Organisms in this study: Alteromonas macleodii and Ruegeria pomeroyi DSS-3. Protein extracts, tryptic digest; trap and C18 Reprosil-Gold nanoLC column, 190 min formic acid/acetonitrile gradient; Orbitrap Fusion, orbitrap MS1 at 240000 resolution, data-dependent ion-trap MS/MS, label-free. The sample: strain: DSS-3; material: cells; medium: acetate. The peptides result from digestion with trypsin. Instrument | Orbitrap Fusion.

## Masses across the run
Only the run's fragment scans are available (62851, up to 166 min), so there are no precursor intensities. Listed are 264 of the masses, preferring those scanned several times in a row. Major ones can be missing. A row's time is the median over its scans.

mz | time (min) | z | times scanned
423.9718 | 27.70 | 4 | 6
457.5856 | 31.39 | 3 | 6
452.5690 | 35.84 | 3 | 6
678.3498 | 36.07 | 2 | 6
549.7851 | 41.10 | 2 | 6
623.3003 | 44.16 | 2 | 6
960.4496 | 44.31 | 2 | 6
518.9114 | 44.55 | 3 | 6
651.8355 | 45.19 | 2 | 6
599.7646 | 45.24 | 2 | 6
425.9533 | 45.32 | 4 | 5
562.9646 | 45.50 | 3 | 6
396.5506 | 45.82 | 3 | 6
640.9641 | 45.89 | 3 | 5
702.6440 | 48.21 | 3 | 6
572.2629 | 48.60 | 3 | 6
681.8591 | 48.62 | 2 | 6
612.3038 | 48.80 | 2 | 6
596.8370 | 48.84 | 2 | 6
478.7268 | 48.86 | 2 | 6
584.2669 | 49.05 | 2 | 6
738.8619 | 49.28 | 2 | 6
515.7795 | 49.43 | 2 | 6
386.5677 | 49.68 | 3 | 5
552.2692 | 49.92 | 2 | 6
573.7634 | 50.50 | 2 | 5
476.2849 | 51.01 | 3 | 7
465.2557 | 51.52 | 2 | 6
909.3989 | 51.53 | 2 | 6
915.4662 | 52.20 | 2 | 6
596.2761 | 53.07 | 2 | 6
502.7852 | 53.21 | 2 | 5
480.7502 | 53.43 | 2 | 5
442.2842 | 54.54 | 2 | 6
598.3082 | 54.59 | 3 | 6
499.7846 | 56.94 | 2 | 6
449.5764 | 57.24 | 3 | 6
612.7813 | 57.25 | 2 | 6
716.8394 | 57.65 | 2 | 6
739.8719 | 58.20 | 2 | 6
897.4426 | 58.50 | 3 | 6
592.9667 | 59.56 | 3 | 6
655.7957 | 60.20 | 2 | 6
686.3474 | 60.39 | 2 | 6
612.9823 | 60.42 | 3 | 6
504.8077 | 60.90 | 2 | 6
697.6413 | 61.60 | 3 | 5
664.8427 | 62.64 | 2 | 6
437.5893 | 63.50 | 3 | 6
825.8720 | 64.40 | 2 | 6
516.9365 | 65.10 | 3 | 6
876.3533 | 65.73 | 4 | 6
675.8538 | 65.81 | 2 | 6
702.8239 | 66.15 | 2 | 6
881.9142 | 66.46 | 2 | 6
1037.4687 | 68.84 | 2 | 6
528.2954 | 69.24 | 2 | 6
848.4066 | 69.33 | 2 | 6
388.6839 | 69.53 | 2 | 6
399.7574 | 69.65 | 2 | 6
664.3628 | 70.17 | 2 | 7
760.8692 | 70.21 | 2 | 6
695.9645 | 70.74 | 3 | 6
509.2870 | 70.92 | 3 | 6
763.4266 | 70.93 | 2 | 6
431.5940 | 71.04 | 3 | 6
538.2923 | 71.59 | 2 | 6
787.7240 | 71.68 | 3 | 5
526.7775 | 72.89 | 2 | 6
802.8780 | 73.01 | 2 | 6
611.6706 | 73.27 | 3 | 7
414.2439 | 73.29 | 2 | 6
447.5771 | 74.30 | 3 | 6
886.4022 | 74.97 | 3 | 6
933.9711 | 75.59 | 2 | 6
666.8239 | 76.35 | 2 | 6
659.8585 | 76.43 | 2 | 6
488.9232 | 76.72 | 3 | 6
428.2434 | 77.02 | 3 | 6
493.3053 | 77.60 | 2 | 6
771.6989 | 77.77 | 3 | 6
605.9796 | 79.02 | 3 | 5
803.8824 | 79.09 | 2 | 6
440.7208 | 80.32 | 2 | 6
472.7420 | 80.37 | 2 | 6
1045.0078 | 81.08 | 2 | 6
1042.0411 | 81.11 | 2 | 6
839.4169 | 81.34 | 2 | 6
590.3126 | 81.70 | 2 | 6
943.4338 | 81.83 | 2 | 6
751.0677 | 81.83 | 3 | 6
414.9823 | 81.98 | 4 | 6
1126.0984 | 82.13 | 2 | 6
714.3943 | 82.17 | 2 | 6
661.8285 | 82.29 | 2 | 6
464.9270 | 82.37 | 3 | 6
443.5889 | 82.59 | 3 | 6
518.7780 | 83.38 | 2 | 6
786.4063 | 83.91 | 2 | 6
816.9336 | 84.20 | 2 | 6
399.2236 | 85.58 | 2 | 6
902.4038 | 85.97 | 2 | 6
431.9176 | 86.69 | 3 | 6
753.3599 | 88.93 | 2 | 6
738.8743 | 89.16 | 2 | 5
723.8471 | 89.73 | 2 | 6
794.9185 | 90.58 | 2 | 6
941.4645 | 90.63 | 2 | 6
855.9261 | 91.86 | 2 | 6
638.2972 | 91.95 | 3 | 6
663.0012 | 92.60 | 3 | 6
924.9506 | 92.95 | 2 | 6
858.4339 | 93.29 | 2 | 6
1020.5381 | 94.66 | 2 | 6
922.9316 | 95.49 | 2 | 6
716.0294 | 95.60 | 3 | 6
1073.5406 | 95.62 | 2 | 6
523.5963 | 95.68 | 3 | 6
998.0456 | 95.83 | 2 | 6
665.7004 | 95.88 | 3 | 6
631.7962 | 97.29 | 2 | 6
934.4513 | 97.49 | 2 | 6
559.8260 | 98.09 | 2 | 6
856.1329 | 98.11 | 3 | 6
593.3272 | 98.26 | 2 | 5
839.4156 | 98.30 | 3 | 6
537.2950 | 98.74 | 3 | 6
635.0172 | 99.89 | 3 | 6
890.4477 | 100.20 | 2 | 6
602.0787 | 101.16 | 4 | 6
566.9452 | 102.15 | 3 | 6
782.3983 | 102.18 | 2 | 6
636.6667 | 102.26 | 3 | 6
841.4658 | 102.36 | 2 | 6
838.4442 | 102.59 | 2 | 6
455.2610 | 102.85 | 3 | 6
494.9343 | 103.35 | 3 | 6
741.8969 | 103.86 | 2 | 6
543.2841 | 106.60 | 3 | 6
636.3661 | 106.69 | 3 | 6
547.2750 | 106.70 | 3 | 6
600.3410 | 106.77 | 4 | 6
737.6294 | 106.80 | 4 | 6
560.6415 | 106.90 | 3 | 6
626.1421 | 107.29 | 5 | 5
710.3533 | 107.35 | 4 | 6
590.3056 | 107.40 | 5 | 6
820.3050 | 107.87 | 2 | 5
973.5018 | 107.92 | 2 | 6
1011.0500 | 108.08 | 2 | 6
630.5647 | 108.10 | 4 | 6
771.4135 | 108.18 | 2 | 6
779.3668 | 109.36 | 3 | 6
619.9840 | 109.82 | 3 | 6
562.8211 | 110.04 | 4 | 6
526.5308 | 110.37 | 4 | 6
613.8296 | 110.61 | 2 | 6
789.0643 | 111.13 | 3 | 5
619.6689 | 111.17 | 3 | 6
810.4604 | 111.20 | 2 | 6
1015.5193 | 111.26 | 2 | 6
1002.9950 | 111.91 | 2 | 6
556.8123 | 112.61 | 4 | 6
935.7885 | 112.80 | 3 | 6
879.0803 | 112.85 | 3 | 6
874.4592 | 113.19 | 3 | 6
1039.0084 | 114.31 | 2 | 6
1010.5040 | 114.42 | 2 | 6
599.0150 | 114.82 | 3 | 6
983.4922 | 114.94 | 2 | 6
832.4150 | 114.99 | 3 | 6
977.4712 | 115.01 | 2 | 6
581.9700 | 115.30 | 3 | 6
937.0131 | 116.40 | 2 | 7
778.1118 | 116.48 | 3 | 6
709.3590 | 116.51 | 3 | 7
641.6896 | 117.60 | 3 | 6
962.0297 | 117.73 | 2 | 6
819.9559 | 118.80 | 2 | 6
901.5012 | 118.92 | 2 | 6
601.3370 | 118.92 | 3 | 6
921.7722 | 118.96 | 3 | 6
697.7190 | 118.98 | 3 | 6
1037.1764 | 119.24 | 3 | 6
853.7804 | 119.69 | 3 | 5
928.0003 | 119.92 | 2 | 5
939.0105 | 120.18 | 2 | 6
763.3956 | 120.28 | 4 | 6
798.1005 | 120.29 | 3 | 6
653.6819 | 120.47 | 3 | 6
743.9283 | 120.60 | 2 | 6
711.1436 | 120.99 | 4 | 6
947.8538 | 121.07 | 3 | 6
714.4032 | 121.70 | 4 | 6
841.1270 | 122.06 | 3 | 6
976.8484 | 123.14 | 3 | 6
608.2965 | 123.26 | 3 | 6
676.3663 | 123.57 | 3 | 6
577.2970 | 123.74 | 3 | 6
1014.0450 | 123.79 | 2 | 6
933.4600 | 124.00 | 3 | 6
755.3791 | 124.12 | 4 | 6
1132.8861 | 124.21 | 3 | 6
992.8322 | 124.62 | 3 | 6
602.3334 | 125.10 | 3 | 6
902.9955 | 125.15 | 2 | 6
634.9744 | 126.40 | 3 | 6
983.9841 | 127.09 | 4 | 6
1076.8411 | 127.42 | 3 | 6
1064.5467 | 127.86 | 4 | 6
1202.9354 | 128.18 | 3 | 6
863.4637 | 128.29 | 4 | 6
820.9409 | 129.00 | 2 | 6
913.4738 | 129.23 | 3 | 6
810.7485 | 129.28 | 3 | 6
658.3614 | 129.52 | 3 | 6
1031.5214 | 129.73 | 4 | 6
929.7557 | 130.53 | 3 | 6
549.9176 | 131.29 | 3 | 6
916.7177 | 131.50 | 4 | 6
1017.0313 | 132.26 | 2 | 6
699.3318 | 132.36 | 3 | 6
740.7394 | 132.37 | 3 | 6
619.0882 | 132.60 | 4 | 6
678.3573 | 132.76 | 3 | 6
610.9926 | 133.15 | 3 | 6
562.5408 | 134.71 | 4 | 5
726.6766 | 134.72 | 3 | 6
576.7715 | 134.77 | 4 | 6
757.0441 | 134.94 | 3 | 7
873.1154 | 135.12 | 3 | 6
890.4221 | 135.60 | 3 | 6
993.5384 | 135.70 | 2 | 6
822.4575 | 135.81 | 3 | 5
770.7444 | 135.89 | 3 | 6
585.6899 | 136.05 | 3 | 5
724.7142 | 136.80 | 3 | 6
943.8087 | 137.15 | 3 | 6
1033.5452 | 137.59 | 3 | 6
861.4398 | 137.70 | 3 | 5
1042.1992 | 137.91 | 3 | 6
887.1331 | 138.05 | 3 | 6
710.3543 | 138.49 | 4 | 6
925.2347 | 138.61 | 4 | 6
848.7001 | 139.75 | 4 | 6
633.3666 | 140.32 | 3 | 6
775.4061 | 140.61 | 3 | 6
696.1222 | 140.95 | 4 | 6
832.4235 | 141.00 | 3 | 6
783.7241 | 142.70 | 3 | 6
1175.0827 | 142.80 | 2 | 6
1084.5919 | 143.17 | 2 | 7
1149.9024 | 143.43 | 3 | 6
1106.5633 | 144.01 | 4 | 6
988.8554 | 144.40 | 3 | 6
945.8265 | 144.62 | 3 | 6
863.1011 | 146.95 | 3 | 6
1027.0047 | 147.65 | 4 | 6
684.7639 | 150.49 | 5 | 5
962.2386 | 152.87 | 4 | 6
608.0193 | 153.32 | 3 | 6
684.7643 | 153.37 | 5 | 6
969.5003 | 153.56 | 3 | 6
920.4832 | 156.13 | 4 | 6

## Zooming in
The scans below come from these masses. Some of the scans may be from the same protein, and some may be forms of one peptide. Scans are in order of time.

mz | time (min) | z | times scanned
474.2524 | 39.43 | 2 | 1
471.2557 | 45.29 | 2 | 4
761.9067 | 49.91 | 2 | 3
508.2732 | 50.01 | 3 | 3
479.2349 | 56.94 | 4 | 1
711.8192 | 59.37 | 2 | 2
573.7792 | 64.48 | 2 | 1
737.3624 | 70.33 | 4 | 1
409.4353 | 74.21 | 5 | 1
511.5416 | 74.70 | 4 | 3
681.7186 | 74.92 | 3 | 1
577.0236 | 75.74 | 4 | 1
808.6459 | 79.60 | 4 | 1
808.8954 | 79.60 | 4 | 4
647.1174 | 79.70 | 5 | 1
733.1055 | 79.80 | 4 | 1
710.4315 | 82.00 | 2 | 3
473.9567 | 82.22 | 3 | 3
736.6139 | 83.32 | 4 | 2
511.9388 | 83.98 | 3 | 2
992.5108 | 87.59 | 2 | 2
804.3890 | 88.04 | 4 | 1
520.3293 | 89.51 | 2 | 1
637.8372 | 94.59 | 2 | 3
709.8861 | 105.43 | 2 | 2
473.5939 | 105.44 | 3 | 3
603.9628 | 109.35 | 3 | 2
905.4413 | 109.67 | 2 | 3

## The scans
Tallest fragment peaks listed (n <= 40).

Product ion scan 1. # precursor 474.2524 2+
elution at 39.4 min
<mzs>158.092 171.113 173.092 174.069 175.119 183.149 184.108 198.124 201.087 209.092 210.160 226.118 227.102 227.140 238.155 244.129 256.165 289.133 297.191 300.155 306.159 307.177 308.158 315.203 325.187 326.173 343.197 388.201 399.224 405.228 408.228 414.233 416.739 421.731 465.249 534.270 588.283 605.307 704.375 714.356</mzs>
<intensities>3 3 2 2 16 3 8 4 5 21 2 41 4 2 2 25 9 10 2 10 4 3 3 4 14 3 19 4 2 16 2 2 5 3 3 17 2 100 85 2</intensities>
Possible peptides:
1. DKVAEVMR: 0.99
Interpreted peaks: 158.09 [y1-NH3] | 171.11 [VA internal] | 173.09 [AE-CO internal] | 175.12 [y1] | 201.09 [AE internal] | 226.12 [b2-H2O] | 227.10 [b2-NH3] | 244.13 [b2] | 289.13 [y2-NH3] | 300.16 [VAE internal] | 306.16 [y2] | 315.20 [a3] | 325.19 [b3-H2O] | 326.17 [b3-NH3] | 343.20 [b3] | 388.20 [y3-NH3] | 399.22 [VAEV internal] | 405.23 [y3] | 408.23 [y7-NH3^2] | 414.23 [b4] | 416.74 [y7^2] | 465.25 [precursor-H2O^2] | 534.27 [y4] | 588.28 [y5-NH3] | 605.31 [y5] | 704.38 [y6]

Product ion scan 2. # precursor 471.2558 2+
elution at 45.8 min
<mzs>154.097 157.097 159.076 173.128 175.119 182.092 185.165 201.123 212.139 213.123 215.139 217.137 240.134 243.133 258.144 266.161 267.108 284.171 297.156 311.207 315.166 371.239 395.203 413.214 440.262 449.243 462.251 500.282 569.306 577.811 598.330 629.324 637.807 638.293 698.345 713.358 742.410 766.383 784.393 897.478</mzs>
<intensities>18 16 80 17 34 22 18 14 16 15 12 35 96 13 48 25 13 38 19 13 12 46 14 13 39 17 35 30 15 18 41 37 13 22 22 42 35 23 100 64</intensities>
Possible peptides:
1. QALEEPVR: 0.99
Interpreted peaks: 175.12 [y1] | 182.09 [b2-H2O] | 315.17 [y5^2] | 371.24 [y3] | 462.25 [precursor-H2O^2] | 500.28 [y4] | 629.32 [y5] | 742.41 [y6]

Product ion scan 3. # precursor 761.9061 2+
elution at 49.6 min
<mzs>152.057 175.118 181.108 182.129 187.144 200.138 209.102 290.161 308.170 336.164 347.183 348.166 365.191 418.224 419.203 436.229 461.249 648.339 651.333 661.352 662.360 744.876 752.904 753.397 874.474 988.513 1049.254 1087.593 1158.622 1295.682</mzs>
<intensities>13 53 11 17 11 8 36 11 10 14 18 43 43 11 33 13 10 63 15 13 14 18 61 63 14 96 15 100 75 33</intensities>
Possible peptides:
1. QVHAVNNVSLSAQR: 0.99
Interpreted peaks: 175.12 [y1] | 181.11 [HA-CO internal] | 200.14 [a2] | 209.10 [HA internal] | 308.17 [VHA internal] | 347.18 [b3-H2O] | 348.17 [b3-NH3] | 365.19 [b3] | 418.22 [b4-H2O] | 419.20 [b4-NH3] | 436.23 [b4] | 461.25 [y4] | 648.34 [y12^2] | 661.35 [y6] | 752.90 [precursor-H2O^2] | 753.40 [precursor-NH3^2] | 874.47 [y8] | 988.51 [y9] | 1087.59 [y10] | 1158.62 [y11] | 1295.68 [y12]

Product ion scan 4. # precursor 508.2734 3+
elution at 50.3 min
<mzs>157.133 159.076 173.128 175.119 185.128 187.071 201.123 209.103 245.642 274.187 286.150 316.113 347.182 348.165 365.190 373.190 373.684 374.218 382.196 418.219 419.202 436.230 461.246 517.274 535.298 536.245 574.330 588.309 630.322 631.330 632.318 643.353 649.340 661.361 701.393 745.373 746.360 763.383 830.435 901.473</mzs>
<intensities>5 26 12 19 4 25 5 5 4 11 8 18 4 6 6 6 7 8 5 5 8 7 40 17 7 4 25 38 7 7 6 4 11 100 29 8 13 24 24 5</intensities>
Same neutral mass as scan 3, at another charge. Recurring here: that scan's b3, b4, y1, y4 and y6.
Possible peptides:
1. QVHAVNNVSLSAQR: 0.99
Interpreted peaks: 159.08 [SA internal] | 173.13 [SL-CO internal] | 175.12 [y1] | 201.12 [SL internal] | 209.10 [HA internal] | 286.15 [y2-NH3] | 347.18 [b3-H2O] | 348.17 [b3-NH3] | 365.19 [b3] | 373.19 [b7-H2O^2] | 373.68 [b7-NH3^2] | 374.22 [y3] | 382.20 [b7^2] | 418.22 [b4-H2O] | 419.20 [b4-NH3] | 436.23 [b4] | 461.25 [y4] | 535.30 [b5] | 574.33 [y5] | 631.33 [b6-H2O] | 632.32 [b6-NH3] | 643.35 [y6-H2O] | 649.34 [b6] | 661.36 [y6] | 745.37 [b7-H2O] | 746.36 [b7-NH3] | 763.38 [b7]
Likely co-fragmented peptide: DAELANEVR, 2+, precursor 508.75. Ions: 187.07 [b2] | 274.19 [y2] | 316.11 [b3] | 517.27 [y4] | 588.31 [y5] | 701.39 [y6] | 830.44 [y7] | 901.47 [y8]

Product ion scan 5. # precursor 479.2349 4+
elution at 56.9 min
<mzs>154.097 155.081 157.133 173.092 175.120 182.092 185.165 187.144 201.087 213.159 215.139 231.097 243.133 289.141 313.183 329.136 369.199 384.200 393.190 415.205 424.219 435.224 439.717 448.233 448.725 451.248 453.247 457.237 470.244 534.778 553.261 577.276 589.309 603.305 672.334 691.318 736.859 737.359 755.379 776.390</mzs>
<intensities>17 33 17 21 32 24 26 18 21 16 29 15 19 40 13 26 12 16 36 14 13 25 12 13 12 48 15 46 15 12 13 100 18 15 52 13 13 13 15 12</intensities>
Possible peptides:
1. QALEEPVRYHNPSMSR: 0.90
Interpreted peaks: 175.12 [y1] | 182.09 [b2-H2O] | 215.14 [LE-CO internal] | 243.13 [LE internal] | 289.14 [y5^2] | 313.18 [b3] | 393.19 [y3] | 424.22 [b4-H2O] | 453.25 [b8-H2O^2] | 534.78 [b9-H2O^2] | 553.26 [b5-H2O] | 577.28 [y5] | 603.31 [b10-H2O^2] | 672.33 [y11^2] | 691.32 [y6] | 736.86 [y12^2] | 737.36 [y12^2 M+1]

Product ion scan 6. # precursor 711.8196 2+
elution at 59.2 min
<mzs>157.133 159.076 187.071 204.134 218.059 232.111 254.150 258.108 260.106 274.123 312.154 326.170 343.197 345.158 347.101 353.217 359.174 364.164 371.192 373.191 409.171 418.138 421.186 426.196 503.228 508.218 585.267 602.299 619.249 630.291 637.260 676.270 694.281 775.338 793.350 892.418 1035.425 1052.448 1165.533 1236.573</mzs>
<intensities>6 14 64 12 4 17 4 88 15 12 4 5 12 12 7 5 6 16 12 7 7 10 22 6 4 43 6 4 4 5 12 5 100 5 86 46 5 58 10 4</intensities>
Possible peptides:
1. GEALC(+57.02)VVGESGC(+57.02)GK: 0.99
Interpreted peaks: 159.08 [a2] | 187.07 [b2] | 204.13 [y2] | 218.06 [GC(+57.02) internal] | 232.11 [C(+57.02)V-CO internal] | 258.11 [b3] | 260.11 [C(+57.02)V internal] | 274.12 [LC(+57.02) internal] | 343.20 [a4] | 345.16 [ALC(+57.02) internal] | 359.17 [C(+57.02)VV internal] | 364.16 [y3] | 371.19 [b4] | 373.19 [LC(+57.02)V internal] | 421.19 [y4] | 508.22 [y5] | 602.30 [a6] | 619.25 [y6-H2O] | 630.29 [b6] | 637.26 [y6] | 676.27 [y7-H2O] | 694.28 [y7] | 775.34 [y8-H2O] | 793.35 [y8] | 892.42 [y9] | 1035.43 [y10-NH3] | 1052.45 [y10] | 1165.53 [y11] | 1236.57 [y12]

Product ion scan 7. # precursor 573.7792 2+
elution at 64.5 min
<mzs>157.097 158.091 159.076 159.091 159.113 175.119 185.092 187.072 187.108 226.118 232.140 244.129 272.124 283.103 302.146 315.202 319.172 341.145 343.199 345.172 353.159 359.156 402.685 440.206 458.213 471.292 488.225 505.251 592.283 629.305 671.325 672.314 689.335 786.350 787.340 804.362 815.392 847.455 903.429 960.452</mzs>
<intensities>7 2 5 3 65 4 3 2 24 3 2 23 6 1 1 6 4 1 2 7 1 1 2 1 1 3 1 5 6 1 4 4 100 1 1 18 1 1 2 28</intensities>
Possible peptides:
1. SVGVDPSWSGR: 0.99
Interpreted peaks: 157.10 [VG internal] | 158.09 [y1-NH3] | 159.09 [immonium W] | 159.11 [a2] | 175.12 [y1] | 185.09 [PS internal] | 187.11 [b2] | 226.12 [b3-H2O] | 232.14 [y2] | 244.13 [b3] | 272.12 [GVD internal] | 302.15 [y3-NH3] | 315.20 [a4] | 319.17 [y3] | 343.20 [b4] | 345.17 [y6^2] | 402.69 [y7^2] | 488.23 [y4-NH3] | 505.25 [y4] | 592.28 [y5] | 671.33 [y6-H2O] | 672.31 [y6-NH3] | 689.34 [y6] | 786.35 [y7-H2O] | 787.34 [y7-NH3] | 804.36 [y7] | 903.43 [y8] | 960.45 [y9]

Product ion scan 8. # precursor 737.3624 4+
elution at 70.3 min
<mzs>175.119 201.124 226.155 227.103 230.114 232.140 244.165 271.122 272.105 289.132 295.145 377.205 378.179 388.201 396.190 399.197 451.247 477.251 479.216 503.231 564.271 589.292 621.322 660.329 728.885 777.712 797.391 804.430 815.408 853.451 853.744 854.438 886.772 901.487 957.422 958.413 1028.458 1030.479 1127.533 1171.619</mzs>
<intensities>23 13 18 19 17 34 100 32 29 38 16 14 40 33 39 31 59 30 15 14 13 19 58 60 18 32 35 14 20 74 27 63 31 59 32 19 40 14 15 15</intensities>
Possible peptides:
1. C(+57.02)KVDLPRPQQQPDGSLVAC(+57.02)HAVEEGR: 0.90
Interpreted peaks: 175.12 [y1] | 201.12 [SL internal] | 232.14 [y2] | 271.12 [b2-H2O] | 272.11 [b2-NH3] | 289.13 [b2] | 388.20 [b3] | 399.20 [y7^2] | 479.22 [y8^2] | 503.23 [b4] | 564.27 [y10^2] | 589.29 [y5] | 660.33 [y6] | 777.71 [y21^3] | 797.39 [y7] | 815.41 [y22^3] | 853.74 [y23^3] | 886.77 [y24^3] | 957.42 [y8] | 1028.46 [y9] | 1030.48 [y19-H2O^2] | 1127.53 [y10]

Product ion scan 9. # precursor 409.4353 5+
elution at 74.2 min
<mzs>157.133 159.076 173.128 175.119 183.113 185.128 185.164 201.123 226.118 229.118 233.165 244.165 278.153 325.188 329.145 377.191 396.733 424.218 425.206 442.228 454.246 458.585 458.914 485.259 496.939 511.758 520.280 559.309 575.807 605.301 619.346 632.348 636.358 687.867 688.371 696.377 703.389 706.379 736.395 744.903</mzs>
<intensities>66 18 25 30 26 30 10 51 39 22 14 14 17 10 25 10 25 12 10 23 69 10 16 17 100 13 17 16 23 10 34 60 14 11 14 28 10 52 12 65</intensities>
Possible peptides:
1. ALLSAVPQLKDDRPNHIR: 0.99
Interpreted peaks: 157.13 [a2] | 159.08 [SA internal] | 173.13 [LS-CO internal] | 175.12 [y1] | 183.11 [LS-H2O internal] | 185.13 [b2] | 201.12 [LS internal] | 226.12 [PQ internal] | 325.19 [VPQ internal] | 396.73 [y6^2] | 454.25 [y7^2] | 496.94 [y12^3] | 511.76 [y8^2] | 575.81 [y9^2] | 632.35 [y10^2] | 636.36 [y5] | 687.87 [y11-NH3^2] | 688.37 [y11-NH3^2 M+1] | 696.38 [y11^2] | 736.40 [y12-NH3^2] | 744.90 [y12^2]

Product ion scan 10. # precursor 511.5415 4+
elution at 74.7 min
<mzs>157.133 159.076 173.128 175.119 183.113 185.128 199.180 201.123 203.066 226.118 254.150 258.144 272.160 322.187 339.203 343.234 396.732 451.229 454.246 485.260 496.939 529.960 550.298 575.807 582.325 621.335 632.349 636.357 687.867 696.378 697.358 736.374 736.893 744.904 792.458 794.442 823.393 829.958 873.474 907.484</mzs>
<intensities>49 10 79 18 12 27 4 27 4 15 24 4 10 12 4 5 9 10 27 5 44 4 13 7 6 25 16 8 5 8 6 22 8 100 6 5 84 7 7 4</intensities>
Same neutral mass as scan 9, at another charge and at about the same time. Recurring here: that scan's y5, y6^2, y7^2, y9^2, y10^2, y11^2, y12^2 and y12^3.
Possible peptides:
1. ALLSAVPQLKDDRPNHIR: 0.99
Interpreted peaks: 157.13 [a2] | 159.08 [SA internal] | 173.13 [LS-CO internal] | 175.12 [y1] | 183.11 [LS-H2O internal] | 185.13 [b2] | 201.12 [LS internal] | 226.12 [PQ internal] | 254.15 [LSA-H2O internal] | 258.14 [SAV internal] | 272.16 [LSA internal] | 339.20 [PQL internal] | 396.73 [y6^2] | 454.25 [y7^2] | 496.94 [y12^3] | 529.96 [y13^3] | 575.81 [y9^2] | 582.33 [PQLKD internal] | 632.35 [y10^2] | 636.36 [y5] | 687.87 [y11-NH3^2] | 696.38 [y11^2] | 744.90 [y12^2] | 792.46 [y6] | 794.44 [y13^2] | 829.96 [y14^2] | 873.47 [y15^2] | 907.48 [y7]

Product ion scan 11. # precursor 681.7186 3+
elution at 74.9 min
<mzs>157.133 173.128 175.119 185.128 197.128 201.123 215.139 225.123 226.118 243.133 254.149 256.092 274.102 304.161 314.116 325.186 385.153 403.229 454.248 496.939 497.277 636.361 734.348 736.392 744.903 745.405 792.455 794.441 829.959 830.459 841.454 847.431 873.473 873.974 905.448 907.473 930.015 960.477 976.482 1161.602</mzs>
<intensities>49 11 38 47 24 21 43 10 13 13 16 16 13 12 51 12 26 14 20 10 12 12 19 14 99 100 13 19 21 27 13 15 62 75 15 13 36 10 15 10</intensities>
The same neutral mass as scan 10, in a different charge state and at about the same time. The peaks in common include scan 10's y1, y5, y6, y7^2, y12^2, y13^2, y14^2 and y15^2.
Possible peptides:
1. ALLSAVPQLKDDRPNHIR: 0.99
Interpreted peaks: 157.13 [a2] | 173.13 [LS-CO internal] | 175.12 [y1] | 185.13 [b2] | 197.13 [VP internal] | 201.12 [LS internal] | 226.12 [PQ internal] | 325.19 [VPQ internal] | 454.25 [y7^2] | 636.36 [y5] | 736.39 [y12-NH3^2] | 744.90 [y12^2] | 745.41 [y12^2 M+1] | 792.46 [y6] | 794.44 [y13^2] | 829.96 [y14^2] | 830.46 [y14^2 M+1] | 873.47 [y15^2] | 873.97 [y15^2 M+1] | 930.02 [y16^2]

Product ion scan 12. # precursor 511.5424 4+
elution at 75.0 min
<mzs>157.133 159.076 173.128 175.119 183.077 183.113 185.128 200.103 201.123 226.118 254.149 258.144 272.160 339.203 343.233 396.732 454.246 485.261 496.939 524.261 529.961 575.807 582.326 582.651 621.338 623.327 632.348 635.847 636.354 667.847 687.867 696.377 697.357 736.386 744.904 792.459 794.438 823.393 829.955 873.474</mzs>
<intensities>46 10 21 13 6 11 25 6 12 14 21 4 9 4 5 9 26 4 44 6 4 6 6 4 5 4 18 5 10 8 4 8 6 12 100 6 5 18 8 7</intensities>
The same neutral mass as scan 9, in a different charge state. Shared peaks include scan 9's y5, y6^2, y7^2, y9^2, y10^2, y11^2, y12^2 and y12^3.
Possible peptides:
1. ALLSAVPQLKDDRPNHIR: 0.99
Interpreted peaks: 157.13 [a2] | 159.08 [SA internal] | 173.13 [LS-CO internal] | 175.12 [y1] | 183.11 [LS-H2O internal] | 185.13 [b2] | 201.12 [LS internal] | 226.12 [PQ internal] | 254.15 [LSA-H2O internal] | 258.14 [SAV internal] | 272.16 [LSA internal] | 339.20 [PQL internal] | 396.73 [y6^2] | 454.25 [y7^2] | 496.94 [y12^3] | 529.96 [y13^3] | 575.81 [y9^2] | 582.33 [PQLKD internal] | 582.65 [y15^3] | 632.35 [y10^2] | 636.35 [y5] | 687.87 [y11-NH3^2] | 696.38 [y11^2] | 736.39 [y12-NH3^2] | 744.90 [y12^2] | 792.46 [y6] | 794.44 [y13^2] | 829.96 [y14^2] | 873.47 [y15^2]

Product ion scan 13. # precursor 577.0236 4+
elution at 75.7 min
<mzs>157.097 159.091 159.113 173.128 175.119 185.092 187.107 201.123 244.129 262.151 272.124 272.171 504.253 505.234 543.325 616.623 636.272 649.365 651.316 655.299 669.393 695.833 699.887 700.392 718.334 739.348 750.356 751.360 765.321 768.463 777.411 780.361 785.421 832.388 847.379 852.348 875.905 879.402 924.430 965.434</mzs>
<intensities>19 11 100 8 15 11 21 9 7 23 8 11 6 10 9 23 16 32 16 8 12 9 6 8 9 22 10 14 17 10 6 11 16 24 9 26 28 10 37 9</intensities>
Against scan 7, this peptide measures about 1158.52 Da heavier. Shared peaks include scan 7's b2, b3 and y1. Shifted by that mass, divided by the ion's charge: scan 7's y6^2 to 924.43 (y16^2 here).
Possible peptides:
1. SVGVDPSWSGRYPHEFSGGQR: 0.99
Interpreted peaks: 157.10 [VG internal] | 159.09 [immonium W] | 159.11 [a2] | 175.12 [y1] | 185.09 [PS internal] | 187.11 [b2] | 244.13 [b3] | 272.12 [GVD internal] | 504.25 [y5] | 616.62 [y16^3] | 651.32 [y6] | 695.83 [y12^2] | 739.35 [y13^2] | 780.36 [y7] | 832.39 [y14^2] | 875.91 [y15^2] | 924.43 [y16^2]

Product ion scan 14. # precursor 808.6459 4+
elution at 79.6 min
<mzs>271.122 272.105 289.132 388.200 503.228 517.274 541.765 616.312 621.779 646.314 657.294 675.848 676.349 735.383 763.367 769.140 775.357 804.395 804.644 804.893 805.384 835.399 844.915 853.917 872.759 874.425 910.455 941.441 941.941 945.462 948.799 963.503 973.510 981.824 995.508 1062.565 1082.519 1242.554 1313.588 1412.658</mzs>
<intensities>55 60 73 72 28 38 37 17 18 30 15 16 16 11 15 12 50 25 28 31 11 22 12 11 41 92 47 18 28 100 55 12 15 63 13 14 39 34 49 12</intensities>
Compared with scan 8, the neutral mass is about 285.13 Da heavier. The peaks in common include that scan's b2, b3 and b4. Moved by the same mass, divided by the ion's charge: scan 8's y2 to 517.27 (y5 here), y5 to 874.43 (y8 here), y6 to 945.46 (y9 here), y7 to 1082.52 (y10 here), y7^2 to 541.77 (y10^2 here).
Possible peptides:
1. C(+57.02)KVDLPRPQQQPDGSLVAC(+57.02)HAVEEGRLGD: 0.99
Interpreted peaks: 271.12 [b2-H2O] | 272.11 [b2-NH3] | 289.13 [b2] | 388.20 [b3] | 503.23 [b4] | 517.27 [y5] | 541.77 [y10^2] | 616.31 [b5] | 621.78 [y11^2] | 646.31 [y6] | 657.29 [y12^2] | 675.85 [b11^2] | 676.35 [b11^2 M+1] | 763.37 [y14^2] | 775.36 [y7] | 804.40 [precursor-NH3^4] | 804.64 [precursor-NH3^4 M+1] | 804.89 [precursor-NH3^4 M+2] | 835.40 [y16^2] | 844.92 [b15-H2O^2] | 853.92 [b15^2] | 872.76 [y24^3] | 874.43 [y8] | 910.46 [b16^2] | 941.44 [y18^2] | 941.94 [y18^2 M+1] | 945.46 [y9] | 948.80 [y26^3] | 981.82 [y27^3] | 995.51 [b18^2] | 1082.52 [y10] | 1242.55 [y11] | 1313.59 [y12] | 1412.66 [y13]

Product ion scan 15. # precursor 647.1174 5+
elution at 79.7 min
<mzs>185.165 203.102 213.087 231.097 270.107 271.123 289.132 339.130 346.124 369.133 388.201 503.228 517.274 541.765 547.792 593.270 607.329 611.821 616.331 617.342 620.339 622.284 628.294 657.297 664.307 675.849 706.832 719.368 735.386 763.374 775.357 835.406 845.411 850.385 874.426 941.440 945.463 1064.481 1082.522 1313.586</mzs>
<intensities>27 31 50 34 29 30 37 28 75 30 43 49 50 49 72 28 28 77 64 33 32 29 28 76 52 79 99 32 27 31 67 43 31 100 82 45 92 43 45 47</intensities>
The same neutral mass as scan 14, in a different charge state and at about the same time. Shared peaks include scan 14's y9, y10, y10^2, y12, y12^2, y14^2, y16^2 and y18^2.
Possible peptides:
1. C(+57.02)KVDLPRPQQQPDGSLVAC(+57.02)HAVEEGRLGD: 0.99
Interpreted peaks: 213.09 [PD internal] | 270.11 [PDG internal] | 271.12 [b2-H2O] | 289.13 [b2] | 369.13 [AC(+57.02)H internal] | 388.20 [b3] | 503.23 [b4] | 517.27 [y5] | 541.77 [y10^2] | 547.79 [b9^2] | 607.33 [PRPQQ internal] | 611.82 [b10^2] | 657.30 [y12^2] | 675.85 [b11^2] | 706.83 [y13^2] | 735.39 [PRPQQQ internal] | 763.37 [y14^2] | 775.36 [y7] | 835.41 [y16^2] | 845.41 [b15-NH3^2] | 874.43 [y8] | 941.44 [y18^2] | 945.46 [y9] | 1082.52 [y10] | 1313.59 [y12]

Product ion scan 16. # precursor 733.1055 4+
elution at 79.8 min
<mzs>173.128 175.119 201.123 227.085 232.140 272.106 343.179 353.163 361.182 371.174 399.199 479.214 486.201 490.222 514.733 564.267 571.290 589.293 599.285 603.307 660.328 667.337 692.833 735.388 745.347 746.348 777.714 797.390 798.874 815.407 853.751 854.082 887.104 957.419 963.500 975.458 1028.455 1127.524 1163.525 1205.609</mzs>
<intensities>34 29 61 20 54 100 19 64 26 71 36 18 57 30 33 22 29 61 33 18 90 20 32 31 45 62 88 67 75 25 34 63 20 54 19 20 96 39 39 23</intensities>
Relative to scan 8, this peptide measures about 17.03 Da lighter. The peaks in common include scan 8's y8, y8^2, y9, y10, y10^2, y21^3, y22^3 and y23^3. Moved by the same mass: that scan's b2 to 272.11, b3 to 371.17, b4 to 486.20.
Possible peptides:
1. C(+39.99)KVDLPRPQQQPDGSLVAC(+57.02)HAVEEGR: 0.75
Interpreted peaks: 173.13 [SL-CO internal] | 175.12 [y1] | 201.12 [SL internal] | 232.14 [y2] | 272.11 [b2] | 343.18 [a3] | 353.16 [b3-H2O] | 361.18 [y3] | 371.17 [b3] | 399.20 [y7^2] | 479.21 [y8^2] | 486.20 [b4] | 490.22 [y4] | 514.73 [y9^2] | 564.27 [y10^2] | 571.29 [a5] | 589.29 [y5] | 599.29 [b5] | 603.31 [b10^2] | 660.33 [y6] | 667.34 [b11^2] | 692.83 [y13^2] | 735.39 [PRPQQQ internal] | 777.71 [y21^3] | 797.39 [y7] | 798.87 [y15^2] | 815.41 [y22^3] | 853.75 [y23^3] | 854.08 [y23^3 M+1] | 957.42 [y8] | 1028.46 [y9] | 1127.52 [y10] | 1205.61 [b10]

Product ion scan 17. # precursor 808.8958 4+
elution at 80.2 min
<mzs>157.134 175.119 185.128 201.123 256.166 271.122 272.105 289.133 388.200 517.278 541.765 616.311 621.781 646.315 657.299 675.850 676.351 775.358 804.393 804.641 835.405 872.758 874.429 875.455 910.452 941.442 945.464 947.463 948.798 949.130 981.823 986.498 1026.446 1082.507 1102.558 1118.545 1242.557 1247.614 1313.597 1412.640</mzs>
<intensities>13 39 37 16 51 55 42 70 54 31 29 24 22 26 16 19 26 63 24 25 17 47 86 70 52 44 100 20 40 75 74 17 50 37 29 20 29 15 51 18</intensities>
Possible peptides:
1. C(+57.02)KVDLPRPQQQPDGSLVAC(+57.02)HAVEEGRLGD picked at isotope +1: 0.98
Interpreted peaks: 201.12 [SL internal] | 271.12 [b2-H2O] | 272.11 [b2-NH3] | 289.13 [b2] | 388.20 [b3] | 517.28 [y5] | 541.77 [y10^2] | 616.31 [b5] | 621.78 [y11^2] | 646.32 [y6] | 657.30 [y12^2] | 675.85 [b11^2] | 676.35 [b11^2 M+1] | 775.36 [y7] | 804.39 [precursor-NH3^4] | 804.64 [precursor-NH3^4 M+1] | 835.41 [y16^2] | 872.76 [y24^3] | 874.43 [y8] | 910.45 [b16^2] | 941.44 [y18^2] | 945.46 [y9] | 948.80 [y26^3] | 949.13 [y26^3 M+1] | 981.82 [y27^3] | 986.50 [b18-H2O^2] | 1082.51 [y10] | 1242.56 [y11] | 1313.60 [y12] | 1412.64 [y13]

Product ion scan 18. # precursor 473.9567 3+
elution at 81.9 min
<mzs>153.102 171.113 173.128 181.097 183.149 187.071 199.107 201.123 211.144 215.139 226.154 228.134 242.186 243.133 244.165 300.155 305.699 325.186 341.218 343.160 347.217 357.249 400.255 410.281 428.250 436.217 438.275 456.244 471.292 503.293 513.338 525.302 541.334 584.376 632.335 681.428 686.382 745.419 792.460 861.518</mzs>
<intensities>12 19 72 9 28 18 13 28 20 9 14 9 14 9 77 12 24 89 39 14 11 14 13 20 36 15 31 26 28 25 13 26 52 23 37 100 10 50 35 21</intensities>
Possible peptides:
1. LKGEIPTPINLPK: 0.99
Interpreted peaks: 226.15 [y2-H2O] | 242.19 [b2] | 244.17 [y2] | 300.16 [GEI internal] | 325.19 [PIN internal] | 341.22 [y6^2] | 357.25 [y3] | 400.26 [a4] | 428.25 [b4] | 471.29 [y4] | 513.34 [a5] | 541.33 [b5] | 584.38 [y5] | 681.43 [y6] | 861.52 [y8-H2O]

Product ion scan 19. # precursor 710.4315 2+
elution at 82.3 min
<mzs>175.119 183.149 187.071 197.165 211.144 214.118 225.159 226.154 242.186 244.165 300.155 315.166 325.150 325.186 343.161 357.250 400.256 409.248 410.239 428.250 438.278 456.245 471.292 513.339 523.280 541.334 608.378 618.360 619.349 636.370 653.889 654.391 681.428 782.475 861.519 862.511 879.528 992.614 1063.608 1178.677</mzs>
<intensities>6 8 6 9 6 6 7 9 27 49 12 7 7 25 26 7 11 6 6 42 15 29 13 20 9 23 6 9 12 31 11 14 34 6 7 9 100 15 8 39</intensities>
Same neutral mass as scan 18, in a different charge state and at about the same time. Shared peaks include that scan's b2, b4, b5, y2, y3, y4 and y6.
Possible peptides:
1. LKGEIPTPINLPK: 0.99
Interpreted peaks: 183.15 [IP-CO internal] | 187.07 [GE internal] | 211.14 [IP internal] | 225.16 [b2-NH3] | 226.15 [y2-H2O] | 242.19 [b2] | 244.17 [y2] | 300.16 [GEI internal] | 315.17 [KGE internal] | 325.19 [PIN internal] | 357.25 [y3] | 400.26 [a4] | 410.24 [b4-H2O] | 428.25 [b4] | 471.29 [y4] | 513.34 [a5] | 541.33 [b5] | 636.37 [PTPINL internal] | 653.89 [y12^2] | 654.39 [y12^2 M+1] | 681.43 [y6] | 782.48 [y7] | 861.52 [y8-H2O] | 879.53 [y8] | 992.61 [y9] | 1063.61 [b10] | 1178.68 [y11]

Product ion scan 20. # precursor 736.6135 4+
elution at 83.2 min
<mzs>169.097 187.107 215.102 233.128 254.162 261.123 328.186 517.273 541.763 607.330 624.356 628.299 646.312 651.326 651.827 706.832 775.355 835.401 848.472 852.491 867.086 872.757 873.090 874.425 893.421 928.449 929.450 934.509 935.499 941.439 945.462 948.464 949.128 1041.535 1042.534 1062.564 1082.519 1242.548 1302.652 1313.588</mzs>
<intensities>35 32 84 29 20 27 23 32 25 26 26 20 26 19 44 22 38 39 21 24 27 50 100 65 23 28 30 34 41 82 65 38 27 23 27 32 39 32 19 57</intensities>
Relative to scan 15, the neutral mass is about 288.13 Da lighter. Shared peaks include that scan's y8, y9, y10, y10^2, y12, y13^2, y16^2 and y18^2. Moved by the same mass: that scan's b4 to 215.10 (b2 here).
Possible peptides:
1. VDLPRPQQQPDGSLVAC(+57.02)HAVEEGRLGD: 0.99
Interpreted peaks: 187.11 [a2] | 215.10 [b2] | 254.16 [PR internal] | 328.19 [b3] | 517.27 [y5] | 541.76 [y10^2] | 607.33 [PRPQQ internal] | 628.30 [y6-H2O] | 646.31 [y6] | 706.83 [y13^2] | 775.36 [y7] | 835.40 [y16^2] | 872.76 [y24^3] | 873.09 [y24^3 M+1] | 874.43 [y8] | 934.51 [b8] | 941.44 [y18^2] | 945.46 [y9] | 1062.56 [b9] | 1082.52 [y10] | 1242.55 [y11] | 1313.59 [y12]

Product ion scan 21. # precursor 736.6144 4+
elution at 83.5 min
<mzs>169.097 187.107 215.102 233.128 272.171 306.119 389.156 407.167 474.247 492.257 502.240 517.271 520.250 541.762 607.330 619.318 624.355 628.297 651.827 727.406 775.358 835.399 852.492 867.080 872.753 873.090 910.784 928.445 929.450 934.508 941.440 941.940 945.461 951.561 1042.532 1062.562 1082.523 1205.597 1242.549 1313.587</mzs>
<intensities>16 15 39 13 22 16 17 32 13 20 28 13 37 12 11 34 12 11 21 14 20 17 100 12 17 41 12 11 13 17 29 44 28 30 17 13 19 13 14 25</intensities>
The same precursor as scan 20 and at about the same time. Shared peaks include that scan's y9, y10, y10^2, y11, y12, y16^2, y18^2 and y24^3.
Possible peptides:
1. VDLPRPQQQPDGSLVAC(+57.02)HAVEEGRLGD: 0.90
Interpreted peaks: 187.11 [a2] | 215.10 [b2] | 517.27 [y5] | 541.76 [y10^2] | 607.33 [PRPQQ internal] | 628.30 [y6-H2O] | 775.36 [y7] | 835.40 [y16^2] | 872.75 [y24^3] | 873.09 [y24^3 M+1] | 934.51 [b8] | 941.44 [y18^2] | 941.94 [y18^2 M+1] | 945.46 [y9] | 1062.56 [b9] | 1082.52 [y10] | 1242.55 [y11] | 1313.59 [y12]

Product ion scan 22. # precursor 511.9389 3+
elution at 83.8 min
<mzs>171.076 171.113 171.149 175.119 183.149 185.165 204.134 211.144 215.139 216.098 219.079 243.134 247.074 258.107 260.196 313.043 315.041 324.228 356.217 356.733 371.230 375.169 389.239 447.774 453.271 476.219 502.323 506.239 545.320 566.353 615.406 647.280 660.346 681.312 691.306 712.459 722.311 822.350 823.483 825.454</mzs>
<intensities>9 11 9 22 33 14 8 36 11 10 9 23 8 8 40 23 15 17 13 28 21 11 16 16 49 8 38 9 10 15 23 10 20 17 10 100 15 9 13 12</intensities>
Possible peptides:
1. MKDMTSQPLLELK: 0.99
Interpreted peaks: 260.20 [y2] | 324.23 [PLL internal] | 356.22 [LLE internal] | 356.73 [y6^2] | 371.23 [y3-H2O] | 375.17 [b3] | 389.24 [y3] | 453.27 [PLLE internal] | 476.22 [KDMT internal] | 502.32 [y4] | 566.35 [PLLEL internal] | 615.41 [y5] | 712.46 [y6] | 822.35 [b7] | 823.48 [y7-NH3]

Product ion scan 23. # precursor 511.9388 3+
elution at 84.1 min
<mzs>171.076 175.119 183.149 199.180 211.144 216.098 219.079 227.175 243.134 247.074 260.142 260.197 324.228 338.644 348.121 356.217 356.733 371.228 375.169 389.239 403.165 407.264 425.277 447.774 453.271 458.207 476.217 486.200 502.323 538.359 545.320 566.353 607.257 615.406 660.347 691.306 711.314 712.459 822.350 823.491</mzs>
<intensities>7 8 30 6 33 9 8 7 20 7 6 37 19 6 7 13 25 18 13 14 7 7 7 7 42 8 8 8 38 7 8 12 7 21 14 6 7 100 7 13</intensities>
The same precursor as scan 22 and at about the same time. Shared peaks include that scan's b3, b7, y2, y3, y4, y5, y6 and y6^2.
Possible peptides:
1. MKDMTSQPLLELK: 0.98
Interpreted peaks: 183.15 [PL-CO internal] | 199.18 [LL-CO internal] | 211.14 [PL internal] | 216.10 [SQ internal] | 219.08 [DM-CO internal] | 227.18 [LL internal] | 243.13 [LE internal] | 247.07 [DM internal] | 260.14 [b2] | 260.20 [y2] | 324.23 [PLL internal] | 338.64 [b6-H2O^2] | 348.12 [DMT internal] | 356.22 [LLE internal] | 356.73 [y6^2] | 371.23 [y3-H2O] | 375.17 [b3] | 389.24 [y3] | 403.17 [b7-NH3^2] | 453.27 [PLLE internal] | 476.22 [KDMT internal] | 502.32 [y4] | 566.35 [PLLEL internal] | 607.26 [b5] | 615.41 [y5] | 712.46 [y6] | 822.35 [b7] | 823.49 [y7-NH3]

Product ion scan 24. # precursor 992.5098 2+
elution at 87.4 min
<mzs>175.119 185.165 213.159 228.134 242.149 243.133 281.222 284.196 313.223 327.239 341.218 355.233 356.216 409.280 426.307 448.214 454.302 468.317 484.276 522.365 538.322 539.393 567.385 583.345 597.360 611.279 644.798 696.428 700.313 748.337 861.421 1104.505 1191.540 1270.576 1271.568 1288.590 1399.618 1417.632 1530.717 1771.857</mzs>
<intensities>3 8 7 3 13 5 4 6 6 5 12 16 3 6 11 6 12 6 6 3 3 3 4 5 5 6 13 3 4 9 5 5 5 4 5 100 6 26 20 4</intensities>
Possible peptides:
1. LVAGLLEPSGGEIHYSGER: 0.99
Interpreted peaks: 175.12 [y1] | 185.17 [a2] | 213.16 [b2] | 228.13 [VAG internal] | 242.15 [AGL internal] | 243.13 [LE internal] | 284.20 [b3] | 313.22 [a4] | 341.22 [b4] | 355.23 [AGLL internal] | 356.22 [LLE internal] | 426.31 [a5] | 448.21 [y4] | 454.30 [b5] | 539.39 [a6] | 567.39 [b6] | 611.28 [y5] | 644.80 [y12^2] | 696.43 [b7] | 700.31 [y13-H2O^2] | 748.34 [y6] | 861.42 [y7] | 1104.51 [y10] | 1191.54 [y11] | 1270.58 [y12-H2O] | 1271.57 [y12-NH3] | 1288.59 [y12] | 1399.62 [y13-H2O] | 1417.63 [y13] | 1530.72 [y14] | 1771.86 [y17]

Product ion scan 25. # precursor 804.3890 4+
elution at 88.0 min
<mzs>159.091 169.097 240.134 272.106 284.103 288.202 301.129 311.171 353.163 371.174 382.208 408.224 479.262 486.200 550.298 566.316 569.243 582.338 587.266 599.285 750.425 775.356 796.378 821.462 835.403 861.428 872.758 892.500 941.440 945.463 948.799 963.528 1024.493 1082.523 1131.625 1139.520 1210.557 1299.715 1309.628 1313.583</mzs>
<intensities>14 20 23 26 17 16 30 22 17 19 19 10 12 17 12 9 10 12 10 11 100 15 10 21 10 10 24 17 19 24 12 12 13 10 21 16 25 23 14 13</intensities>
Possible peptides:
1. C(+39.99)KVDLPRPQQQPDGSLVAC(+57.02)HAVEEGRLGD: 0.40
Interpreted peaks: 272.11 [b2] | 353.16 [b3-H2O] | 371.17 [b3] | 486.20 [b4] | 599.29 [b5] | 775.36 [y7] | 835.40 [y16^2] | 872.76 [y24^3] | 941.44 [y18^2] | 945.46 [y9] | 948.80 [y26^3] | 1082.52 [y10] | 1313.58 [y12]

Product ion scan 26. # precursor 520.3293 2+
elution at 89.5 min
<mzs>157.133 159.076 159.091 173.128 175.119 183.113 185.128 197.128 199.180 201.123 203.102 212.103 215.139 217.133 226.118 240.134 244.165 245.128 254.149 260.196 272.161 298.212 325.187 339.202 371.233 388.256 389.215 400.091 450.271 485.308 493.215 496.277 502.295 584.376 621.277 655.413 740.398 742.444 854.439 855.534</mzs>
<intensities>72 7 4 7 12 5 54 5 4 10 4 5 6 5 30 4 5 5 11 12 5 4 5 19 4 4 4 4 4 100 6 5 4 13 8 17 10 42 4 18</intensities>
Possible peptides:
1. ALLSAVPQLK: 0.99
Interpreted peaks: 157.13 [a2] | 159.08 [SA internal] | 173.13 [LS-CO internal] | 183.11 [LS-H2O internal] | 185.13 [b2] | 197.13 [VP internal] | 201.12 [LS internal] | 226.12 [PQ internal] | 254.15 [LSA-H2O internal] | 260.20 [y2] | 272.16 [LSA internal] | 298.21 [b3] | 325.19 [VPQ internal] | 339.20 [PQL internal] | 388.26 [y3] | 485.31 [y4] | 584.38 [y5] | 655.41 [y6] | 742.44 [y7] | 855.53 [y8]

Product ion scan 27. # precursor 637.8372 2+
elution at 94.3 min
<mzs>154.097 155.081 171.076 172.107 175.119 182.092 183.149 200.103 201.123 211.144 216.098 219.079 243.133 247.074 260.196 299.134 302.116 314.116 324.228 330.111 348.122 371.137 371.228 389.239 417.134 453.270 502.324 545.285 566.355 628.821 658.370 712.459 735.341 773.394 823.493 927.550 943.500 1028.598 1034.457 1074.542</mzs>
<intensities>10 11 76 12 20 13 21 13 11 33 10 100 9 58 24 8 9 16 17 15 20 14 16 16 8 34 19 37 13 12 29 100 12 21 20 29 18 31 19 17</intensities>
Against scan 23, this peptide measures about 259.13 Da lighter. Shared peaks include scan 23's y2, y3, y4 and y6. Moved by the same mass: scan 23's b5 to 348.12 (b3 here).
Possible peptides:
1. DMTSQPLLELK: 0.99
Interpreted peaks: 183.15 [PL-CO internal] | 211.14 [PL internal] | 216.10 [SQ internal] | 219.08 [a2] | 243.13 [LE internal] | 247.07 [b2] | 260.20 [y2] | 324.23 [PLL internal] | 330.11 [b3-H2O] | 348.12 [b3] | 371.23 [y3-H2O] | 389.24 [y3] | 453.27 [PLLE internal] | 502.32 [y4] | 566.36 [PLLEL internal] | 712.46 [y6] | 823.49 [y7-NH3] | 927.55 [y8] | 1028.60 [y9]

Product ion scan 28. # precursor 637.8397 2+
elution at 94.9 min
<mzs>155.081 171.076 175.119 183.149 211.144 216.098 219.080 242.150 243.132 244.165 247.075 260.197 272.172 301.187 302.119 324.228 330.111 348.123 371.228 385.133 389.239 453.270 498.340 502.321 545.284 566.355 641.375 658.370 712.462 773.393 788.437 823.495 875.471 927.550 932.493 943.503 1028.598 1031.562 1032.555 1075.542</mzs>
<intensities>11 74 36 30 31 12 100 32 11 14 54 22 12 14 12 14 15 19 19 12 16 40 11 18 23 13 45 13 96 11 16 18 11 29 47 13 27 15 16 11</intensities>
Same precursor as scan 27. Recurring here: scan 27's b2, b3, y2, y3, y4, y6, y8 and y9.
Possible peptides:
1. DMTSQPLLELK: 0.90
Interpreted peaks: 183.15 [PL-CO internal] | 211.14 [PL internal] | 216.10 [SQ internal] | 219.08 [a2] | 243.13 [LE internal] | 247.08 [b2] | 260.20 [y2] | 324.23 [PLL internal] | 330.11 [b3-H2O] | 348.12 [b3] | 371.23 [y3-H2O] | 389.24 [y3] | 453.27 [PLLE internal] | 502.32 [y4] | 566.36 [PLLEL internal] | 712.46 [y6] | 823.50 [y7-NH3] | 927.55 [y8] | 1028.60 [y9]
Likely co-fragmented peptide: AGIVGSFPALNAR, 2+, precursor 636.86. Ions: 175.12 [y1] | 242.15 [b3] | 641.38 [y6] | 788.44 [y7] | 875.47 [y8] | 932.49 [y9] | 1031.56 [y10]

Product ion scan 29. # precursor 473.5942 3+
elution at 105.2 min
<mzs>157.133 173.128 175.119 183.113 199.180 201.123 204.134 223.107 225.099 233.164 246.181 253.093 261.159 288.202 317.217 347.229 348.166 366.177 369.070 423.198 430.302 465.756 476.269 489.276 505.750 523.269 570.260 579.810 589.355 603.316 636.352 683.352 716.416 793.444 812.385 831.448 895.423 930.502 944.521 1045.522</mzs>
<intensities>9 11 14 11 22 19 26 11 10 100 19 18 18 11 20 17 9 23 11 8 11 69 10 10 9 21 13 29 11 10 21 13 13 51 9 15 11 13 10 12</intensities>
Possible peptides:
1. FLLDHGFLETVK: 0.99
Interpreted peaks: 173.13 [TV-CO internal] | 183.11 [TV-H2O internal] | 201.12 [TV internal] | 225.10 [DH-CO internal] | 233.16 [a2] | 246.18 [y2] | 253.09 [DH internal] | 261.16 [b2] | 347.23 [y3] | 366.18 [LDH internal] | 423.20 [LDHG internal] | 465.76 [y8^2] | 476.27 [y4] | 523.27 [y9^2] | 579.81 [y10^2] | 589.36 [y5] | 636.35 [y11^2] | 683.35 [b6] | 793.44 [y7] | 930.50 [y8] | 1045.52 [y9]

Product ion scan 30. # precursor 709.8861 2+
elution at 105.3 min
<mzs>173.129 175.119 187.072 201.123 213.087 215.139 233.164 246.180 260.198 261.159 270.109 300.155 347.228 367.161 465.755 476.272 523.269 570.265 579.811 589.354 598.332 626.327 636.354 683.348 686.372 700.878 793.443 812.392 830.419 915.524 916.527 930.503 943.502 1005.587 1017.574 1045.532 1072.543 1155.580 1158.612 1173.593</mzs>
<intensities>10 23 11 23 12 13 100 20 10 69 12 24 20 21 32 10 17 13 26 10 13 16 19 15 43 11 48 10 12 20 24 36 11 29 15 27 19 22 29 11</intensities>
Same neutral mass as scan 29, at another charge and at about the same time. Recurring here: that scan's y5, y7, y8, y8^2, y9, y9^2, y10^2 and y11^2.
Possible peptides:
1. FLLDHGFLETVK: 0.99
Interpreted peaks: 173.13 [TV-CO internal] | 201.12 [TV internal] | 233.16 [a2] | 246.18 [y2] | 261.16 [b2] | 347.23 [y3] | 465.76 [y8^2] | 476.27 [y4] | 523.27 [y9^2] | 579.81 [y10^2] | 589.35 [y5] | 598.33 [a5] | 626.33 [b5] | 636.35 [y11^2] | 683.35 [b6] | 700.88 [precursor-H2O^2] | 793.44 [y7] | 830.42 [b7] | 930.50 [y8] | 943.50 [b8] | 1045.53 [y9] | 1072.54 [b9] | 1155.58 [b10-H2O] | 1158.61 [y10] | 1173.59 [b10]

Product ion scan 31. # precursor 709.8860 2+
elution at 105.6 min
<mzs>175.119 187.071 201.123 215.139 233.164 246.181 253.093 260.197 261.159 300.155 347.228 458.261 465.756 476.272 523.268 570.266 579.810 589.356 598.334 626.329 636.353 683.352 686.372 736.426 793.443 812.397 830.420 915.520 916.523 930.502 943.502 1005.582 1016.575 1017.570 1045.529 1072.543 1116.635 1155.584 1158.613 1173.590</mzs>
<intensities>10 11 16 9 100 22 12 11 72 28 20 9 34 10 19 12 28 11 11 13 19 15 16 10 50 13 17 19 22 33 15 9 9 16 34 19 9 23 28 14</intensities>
The same precursor as scan 30 and at about the same time. Shared peaks include that scan's y7, y8, y8^2, y9, y9^2, y10, y10^2 and y11^2.
Possible peptides:
1. FLLDHGFLETVK: 0.99
Interpreted peaks: 201.12 [TV internal] | 233.16 [a2] | 246.18 [y2] | 253.09 [DH internal] | 261.16 [b2] | 347.23 [y3] | 458.26 [y4-H2O] | 465.76 [y8^2] | 476.27 [y4] | 523.27 [y9^2] | 579.81 [y10^2] | 589.36 [y5] | 598.33 [a5] | 626.33 [b5] | 636.35 [y11^2] | 683.35 [b6] | 736.43 [y6] | 793.44 [y7] | 830.42 [b7] | 930.50 [y8] | 943.50 [b8] | 1045.53 [y9] | 1072.54 [b9] | 1155.58 [b10-H2O] | 1158.61 [y10] | 1173.59 [b10]

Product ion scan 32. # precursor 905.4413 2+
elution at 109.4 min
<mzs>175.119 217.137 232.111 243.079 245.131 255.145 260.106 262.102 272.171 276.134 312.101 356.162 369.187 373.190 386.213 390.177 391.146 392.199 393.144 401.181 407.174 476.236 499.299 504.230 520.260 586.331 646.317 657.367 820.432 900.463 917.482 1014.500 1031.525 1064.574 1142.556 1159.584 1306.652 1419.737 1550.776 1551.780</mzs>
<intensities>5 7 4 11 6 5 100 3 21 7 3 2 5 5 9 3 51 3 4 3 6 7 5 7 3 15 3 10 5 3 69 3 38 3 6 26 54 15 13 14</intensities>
Possible peptides:
1. MQMIFQNPYASLNPR: 0.99
Interpreted peaks: 175.12 [y1] | 217.14 [MI-CO internal] | 232.11 [a2] | 243.08 [b2-NH3] | 245.13 [MI internal] | 255.15 [y2-NH3] | 260.11 [b2] | 272.17 [y2] | 276.13 [FQ internal] | 369.19 [y3-NH3] | 373.19 [QMI internal] | 386.21 [y3] | 390.18 [FQN internal] | 391.15 [b3] | 392.20 [MIF internal] | 476.24 [a4] | 499.30 [y4] | 504.23 [b4] | 520.26 [QMIF internal] | 586.33 [y5] | 646.32 [PYASLN internal] | 657.37 [y6] | 820.43 [y7] | 900.46 [y8-NH3] | 917.48 [y8] | 1014.50 [y9-NH3] | 1031.53 [y9] | 1142.56 [y10-NH3] | 1159.58 [y10] | 1306.65 [y11] | 1419.74 [y12] | 1550.78 [y13] | 1551.78 [y13 M+1]

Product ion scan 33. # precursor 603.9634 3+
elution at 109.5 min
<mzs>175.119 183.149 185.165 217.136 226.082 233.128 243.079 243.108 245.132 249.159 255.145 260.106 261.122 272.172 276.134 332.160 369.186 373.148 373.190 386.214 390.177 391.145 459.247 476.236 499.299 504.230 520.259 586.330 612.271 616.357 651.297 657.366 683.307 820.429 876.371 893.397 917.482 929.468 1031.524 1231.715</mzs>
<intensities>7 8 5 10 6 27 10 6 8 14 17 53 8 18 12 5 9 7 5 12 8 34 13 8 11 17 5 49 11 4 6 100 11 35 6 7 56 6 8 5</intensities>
The same neutral mass as scan 32, at another charge and at about the same time. The peaks in common include that scan's y2, y3, y4, y5, y6, y7, y8 and y9.
Possible peptides:
1. MQMIFQNPYASLNPR: 0.99
Interpreted peaks: 175.12 [y1] | 217.14 [MI-CO internal] | 233.13 [PY-CO internal] | 243.08 [b2-NH3] | 243.11 [QN internal] | 245.13 [MI internal] | 255.15 [y2-NH3] | 260.11 [b2] | 261.12 [PY internal] | 272.17 [y2] | 276.13 [FQ internal] | 332.16 [PYA internal] | 369.19 [y3-NH3] | 373.19 [QMI internal] | 386.21 [y3] | 390.18 [FQN internal] | 391.15 [b3] | 459.25 [y8^2] | 476.24 [a4] | 499.30 [y4] | 504.23 [b4] | 520.26 [QMIF internal] | 586.33 [y5] | 651.30 [b5] | 657.37 [y6] | 820.43 [y7] | 876.37 [b7-NH3] | 893.40 [b7] | 917.48 [y8] | 1031.52 [y9]

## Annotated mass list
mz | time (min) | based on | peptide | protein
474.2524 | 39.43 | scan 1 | DKVAEVMR | Oligopeptide/dipeptide ABC transporter, ATP-binding protein (Q5LLY7)
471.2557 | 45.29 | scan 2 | QALEEPVR | Oligopeptide/dipeptide ABC transporter, ATP-binding protein (Q5LLY7)
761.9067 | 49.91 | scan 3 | QVHAVNNVSLSAQR | Oligopeptide/dipeptide ABC transporter, ATP-binding protein (Q5LLY7)
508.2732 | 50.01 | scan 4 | QVHAVNNVSLSAQR | Oligopeptide/dipeptide ABC transporter, ATP-binding protein (Q5LLY7)
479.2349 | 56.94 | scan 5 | QALEEPVRYHNPSMSR | Oligopeptide/dipeptide ABC transporter, ATP-binding protein (Q5LLY7)
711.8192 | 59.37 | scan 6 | GEALC(+57.02)VVGESGC(+57.02)GK | Oligopeptide/dipeptide ABC transporter, ATP-binding protein (Q5LLY7)
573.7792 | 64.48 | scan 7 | SVGVDPSWSGR | Oligopeptide/dipeptide ABC transporter, ATP-binding protein (Q5LLY7)
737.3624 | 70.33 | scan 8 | C(+57.02)KVDLPRPQQQPDGSLVAC(+57.02)HAVEEGR | Oligopeptide/dipeptide ABC transporter, ATP-binding protein (Q5LLY7)
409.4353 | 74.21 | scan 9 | ALLSAVPQLKDDRPNHIR | Oligopeptide/dipeptide ABC transporter, ATP-binding protein (Q5LLY7)
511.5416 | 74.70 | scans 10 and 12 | ALLSAVPQLKDDRPNHIR | Oligopeptide/dipeptide ABC transporter, ATP-binding protein (Q5LLY7)
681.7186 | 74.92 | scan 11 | ALLSAVPQLKDDRPNHIR | Oligopeptide/dipeptide ABC transporter, ATP-binding protein (Q5LLY7)
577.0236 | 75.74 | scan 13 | SVGVDPSWSGRYPHEFSGGQR | Oligopeptide/dipeptide ABC transporter, ATP-binding protein (Q5LLY7)
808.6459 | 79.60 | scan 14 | C(+57.02)KVDLPRPQQQPDGSLVAC(+57.02)HAVEEGRLGD | Oligopeptide/dipeptide ABC transporter, ATP-binding protein (Q5LLY7)
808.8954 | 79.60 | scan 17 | C(+57.02)KVDLPRPQQQPDGSLVAC(+57.02)HAVEEGRLGD picked at isotope +1 | Oligopeptide/dipeptide ABC transporter, ATP-binding protein (Q5LLY7)
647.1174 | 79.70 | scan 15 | C(+57.02)KVDLPRPQQQPDGSLVAC(+57.02)HAVEEGRLGD | Oligopeptide/dipeptide ABC transporter, ATP-binding protein (Q5LLY7)
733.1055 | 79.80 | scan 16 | C(+39.99)KVDLPRPQQQPDGSLVAC(+57.02)HAVEEGR (uncertain) | Oligopeptide/dipeptide ABC transporter, ATP-binding protein (Q5LLY7), if the peptide is right
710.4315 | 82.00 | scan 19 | LKGEIPTPINLPK | Oligopeptide/dipeptide ABC transporter, ATP-binding protein (Q5LLY7)
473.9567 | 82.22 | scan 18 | LKGEIPTPINLPK | Oligopeptide/dipeptide ABC transporter, ATP-binding protein (Q5LLY7)
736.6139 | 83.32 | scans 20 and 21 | VDLPRPQQQPDGSLVAC(+57.02)HAVEEGRLGD | Oligopeptide/dipeptide ABC transporter, ATP-binding protein (Q5LLY7)
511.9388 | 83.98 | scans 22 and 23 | MKDMTSQPLLELK | Oligopeptide/dipeptide ABC transporter, ATP-binding protein (Q5LLY7)
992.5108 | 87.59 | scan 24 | LVAGLLEPSGGEIHYSGER | Oligopeptide/dipeptide ABC transporter, ATP-binding protein (Q5LLY7)
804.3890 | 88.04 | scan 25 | C(+39.99)KVDLPRPQQQPDGSLVAC(+57.02)HAVEEGRLGD (only a guess) | Oligopeptide/dipeptide ABC transporter, ATP-binding protein (Q5LLY7), if the peptide is right
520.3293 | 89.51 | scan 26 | ALLSAVPQLK | Oligopeptide/dipeptide ABC transporter, ATP-binding protein (Q5LLY7)
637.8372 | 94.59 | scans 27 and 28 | DMTSQPLLELK | Oligopeptide/dipeptide ABC transporter, ATP-binding protein (Q5LLY7)
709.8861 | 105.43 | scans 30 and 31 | FLLDHGFLETVK | Oligopeptide/dipeptide ABC transporter, ATP-binding protein (Q5LLY7)
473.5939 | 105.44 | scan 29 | FLLDHGFLETVK | Oligopeptide/dipeptide ABC transporter, ATP-binding protein (Q5LLY7)
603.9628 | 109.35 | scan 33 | MQMIFQNPYASLNPR | Oligopeptide/dipeptide ABC transporter, ATP-binding protein (Q5LLY7)
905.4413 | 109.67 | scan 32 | MQMIFQNPYASLNPR | Oligopeptide/dipeptide ABC transporter, ATP-binding protein (Q5LLY7)

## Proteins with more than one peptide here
- Scans 1, 2, 3, 4, 5, 6, 7, 8, 9, 10, 11, 12, 13, 14, 15, 17, 18, 19, 20, 21, 22, 23, 24, 26, 27, 28, 29, 30, 31, 32 and 33: 18 peptides of Oligopeptide/dipeptide ABC transporter, ATP-binding protein (SPO3778, Q5LLY7). These scans cover residues 1-13, 19-30, 42-69, 75-93, 109-123, 128-143, 148-176, 269-299 and 314-342 of its 342 residues. Scans 16 and 25 may belong here too.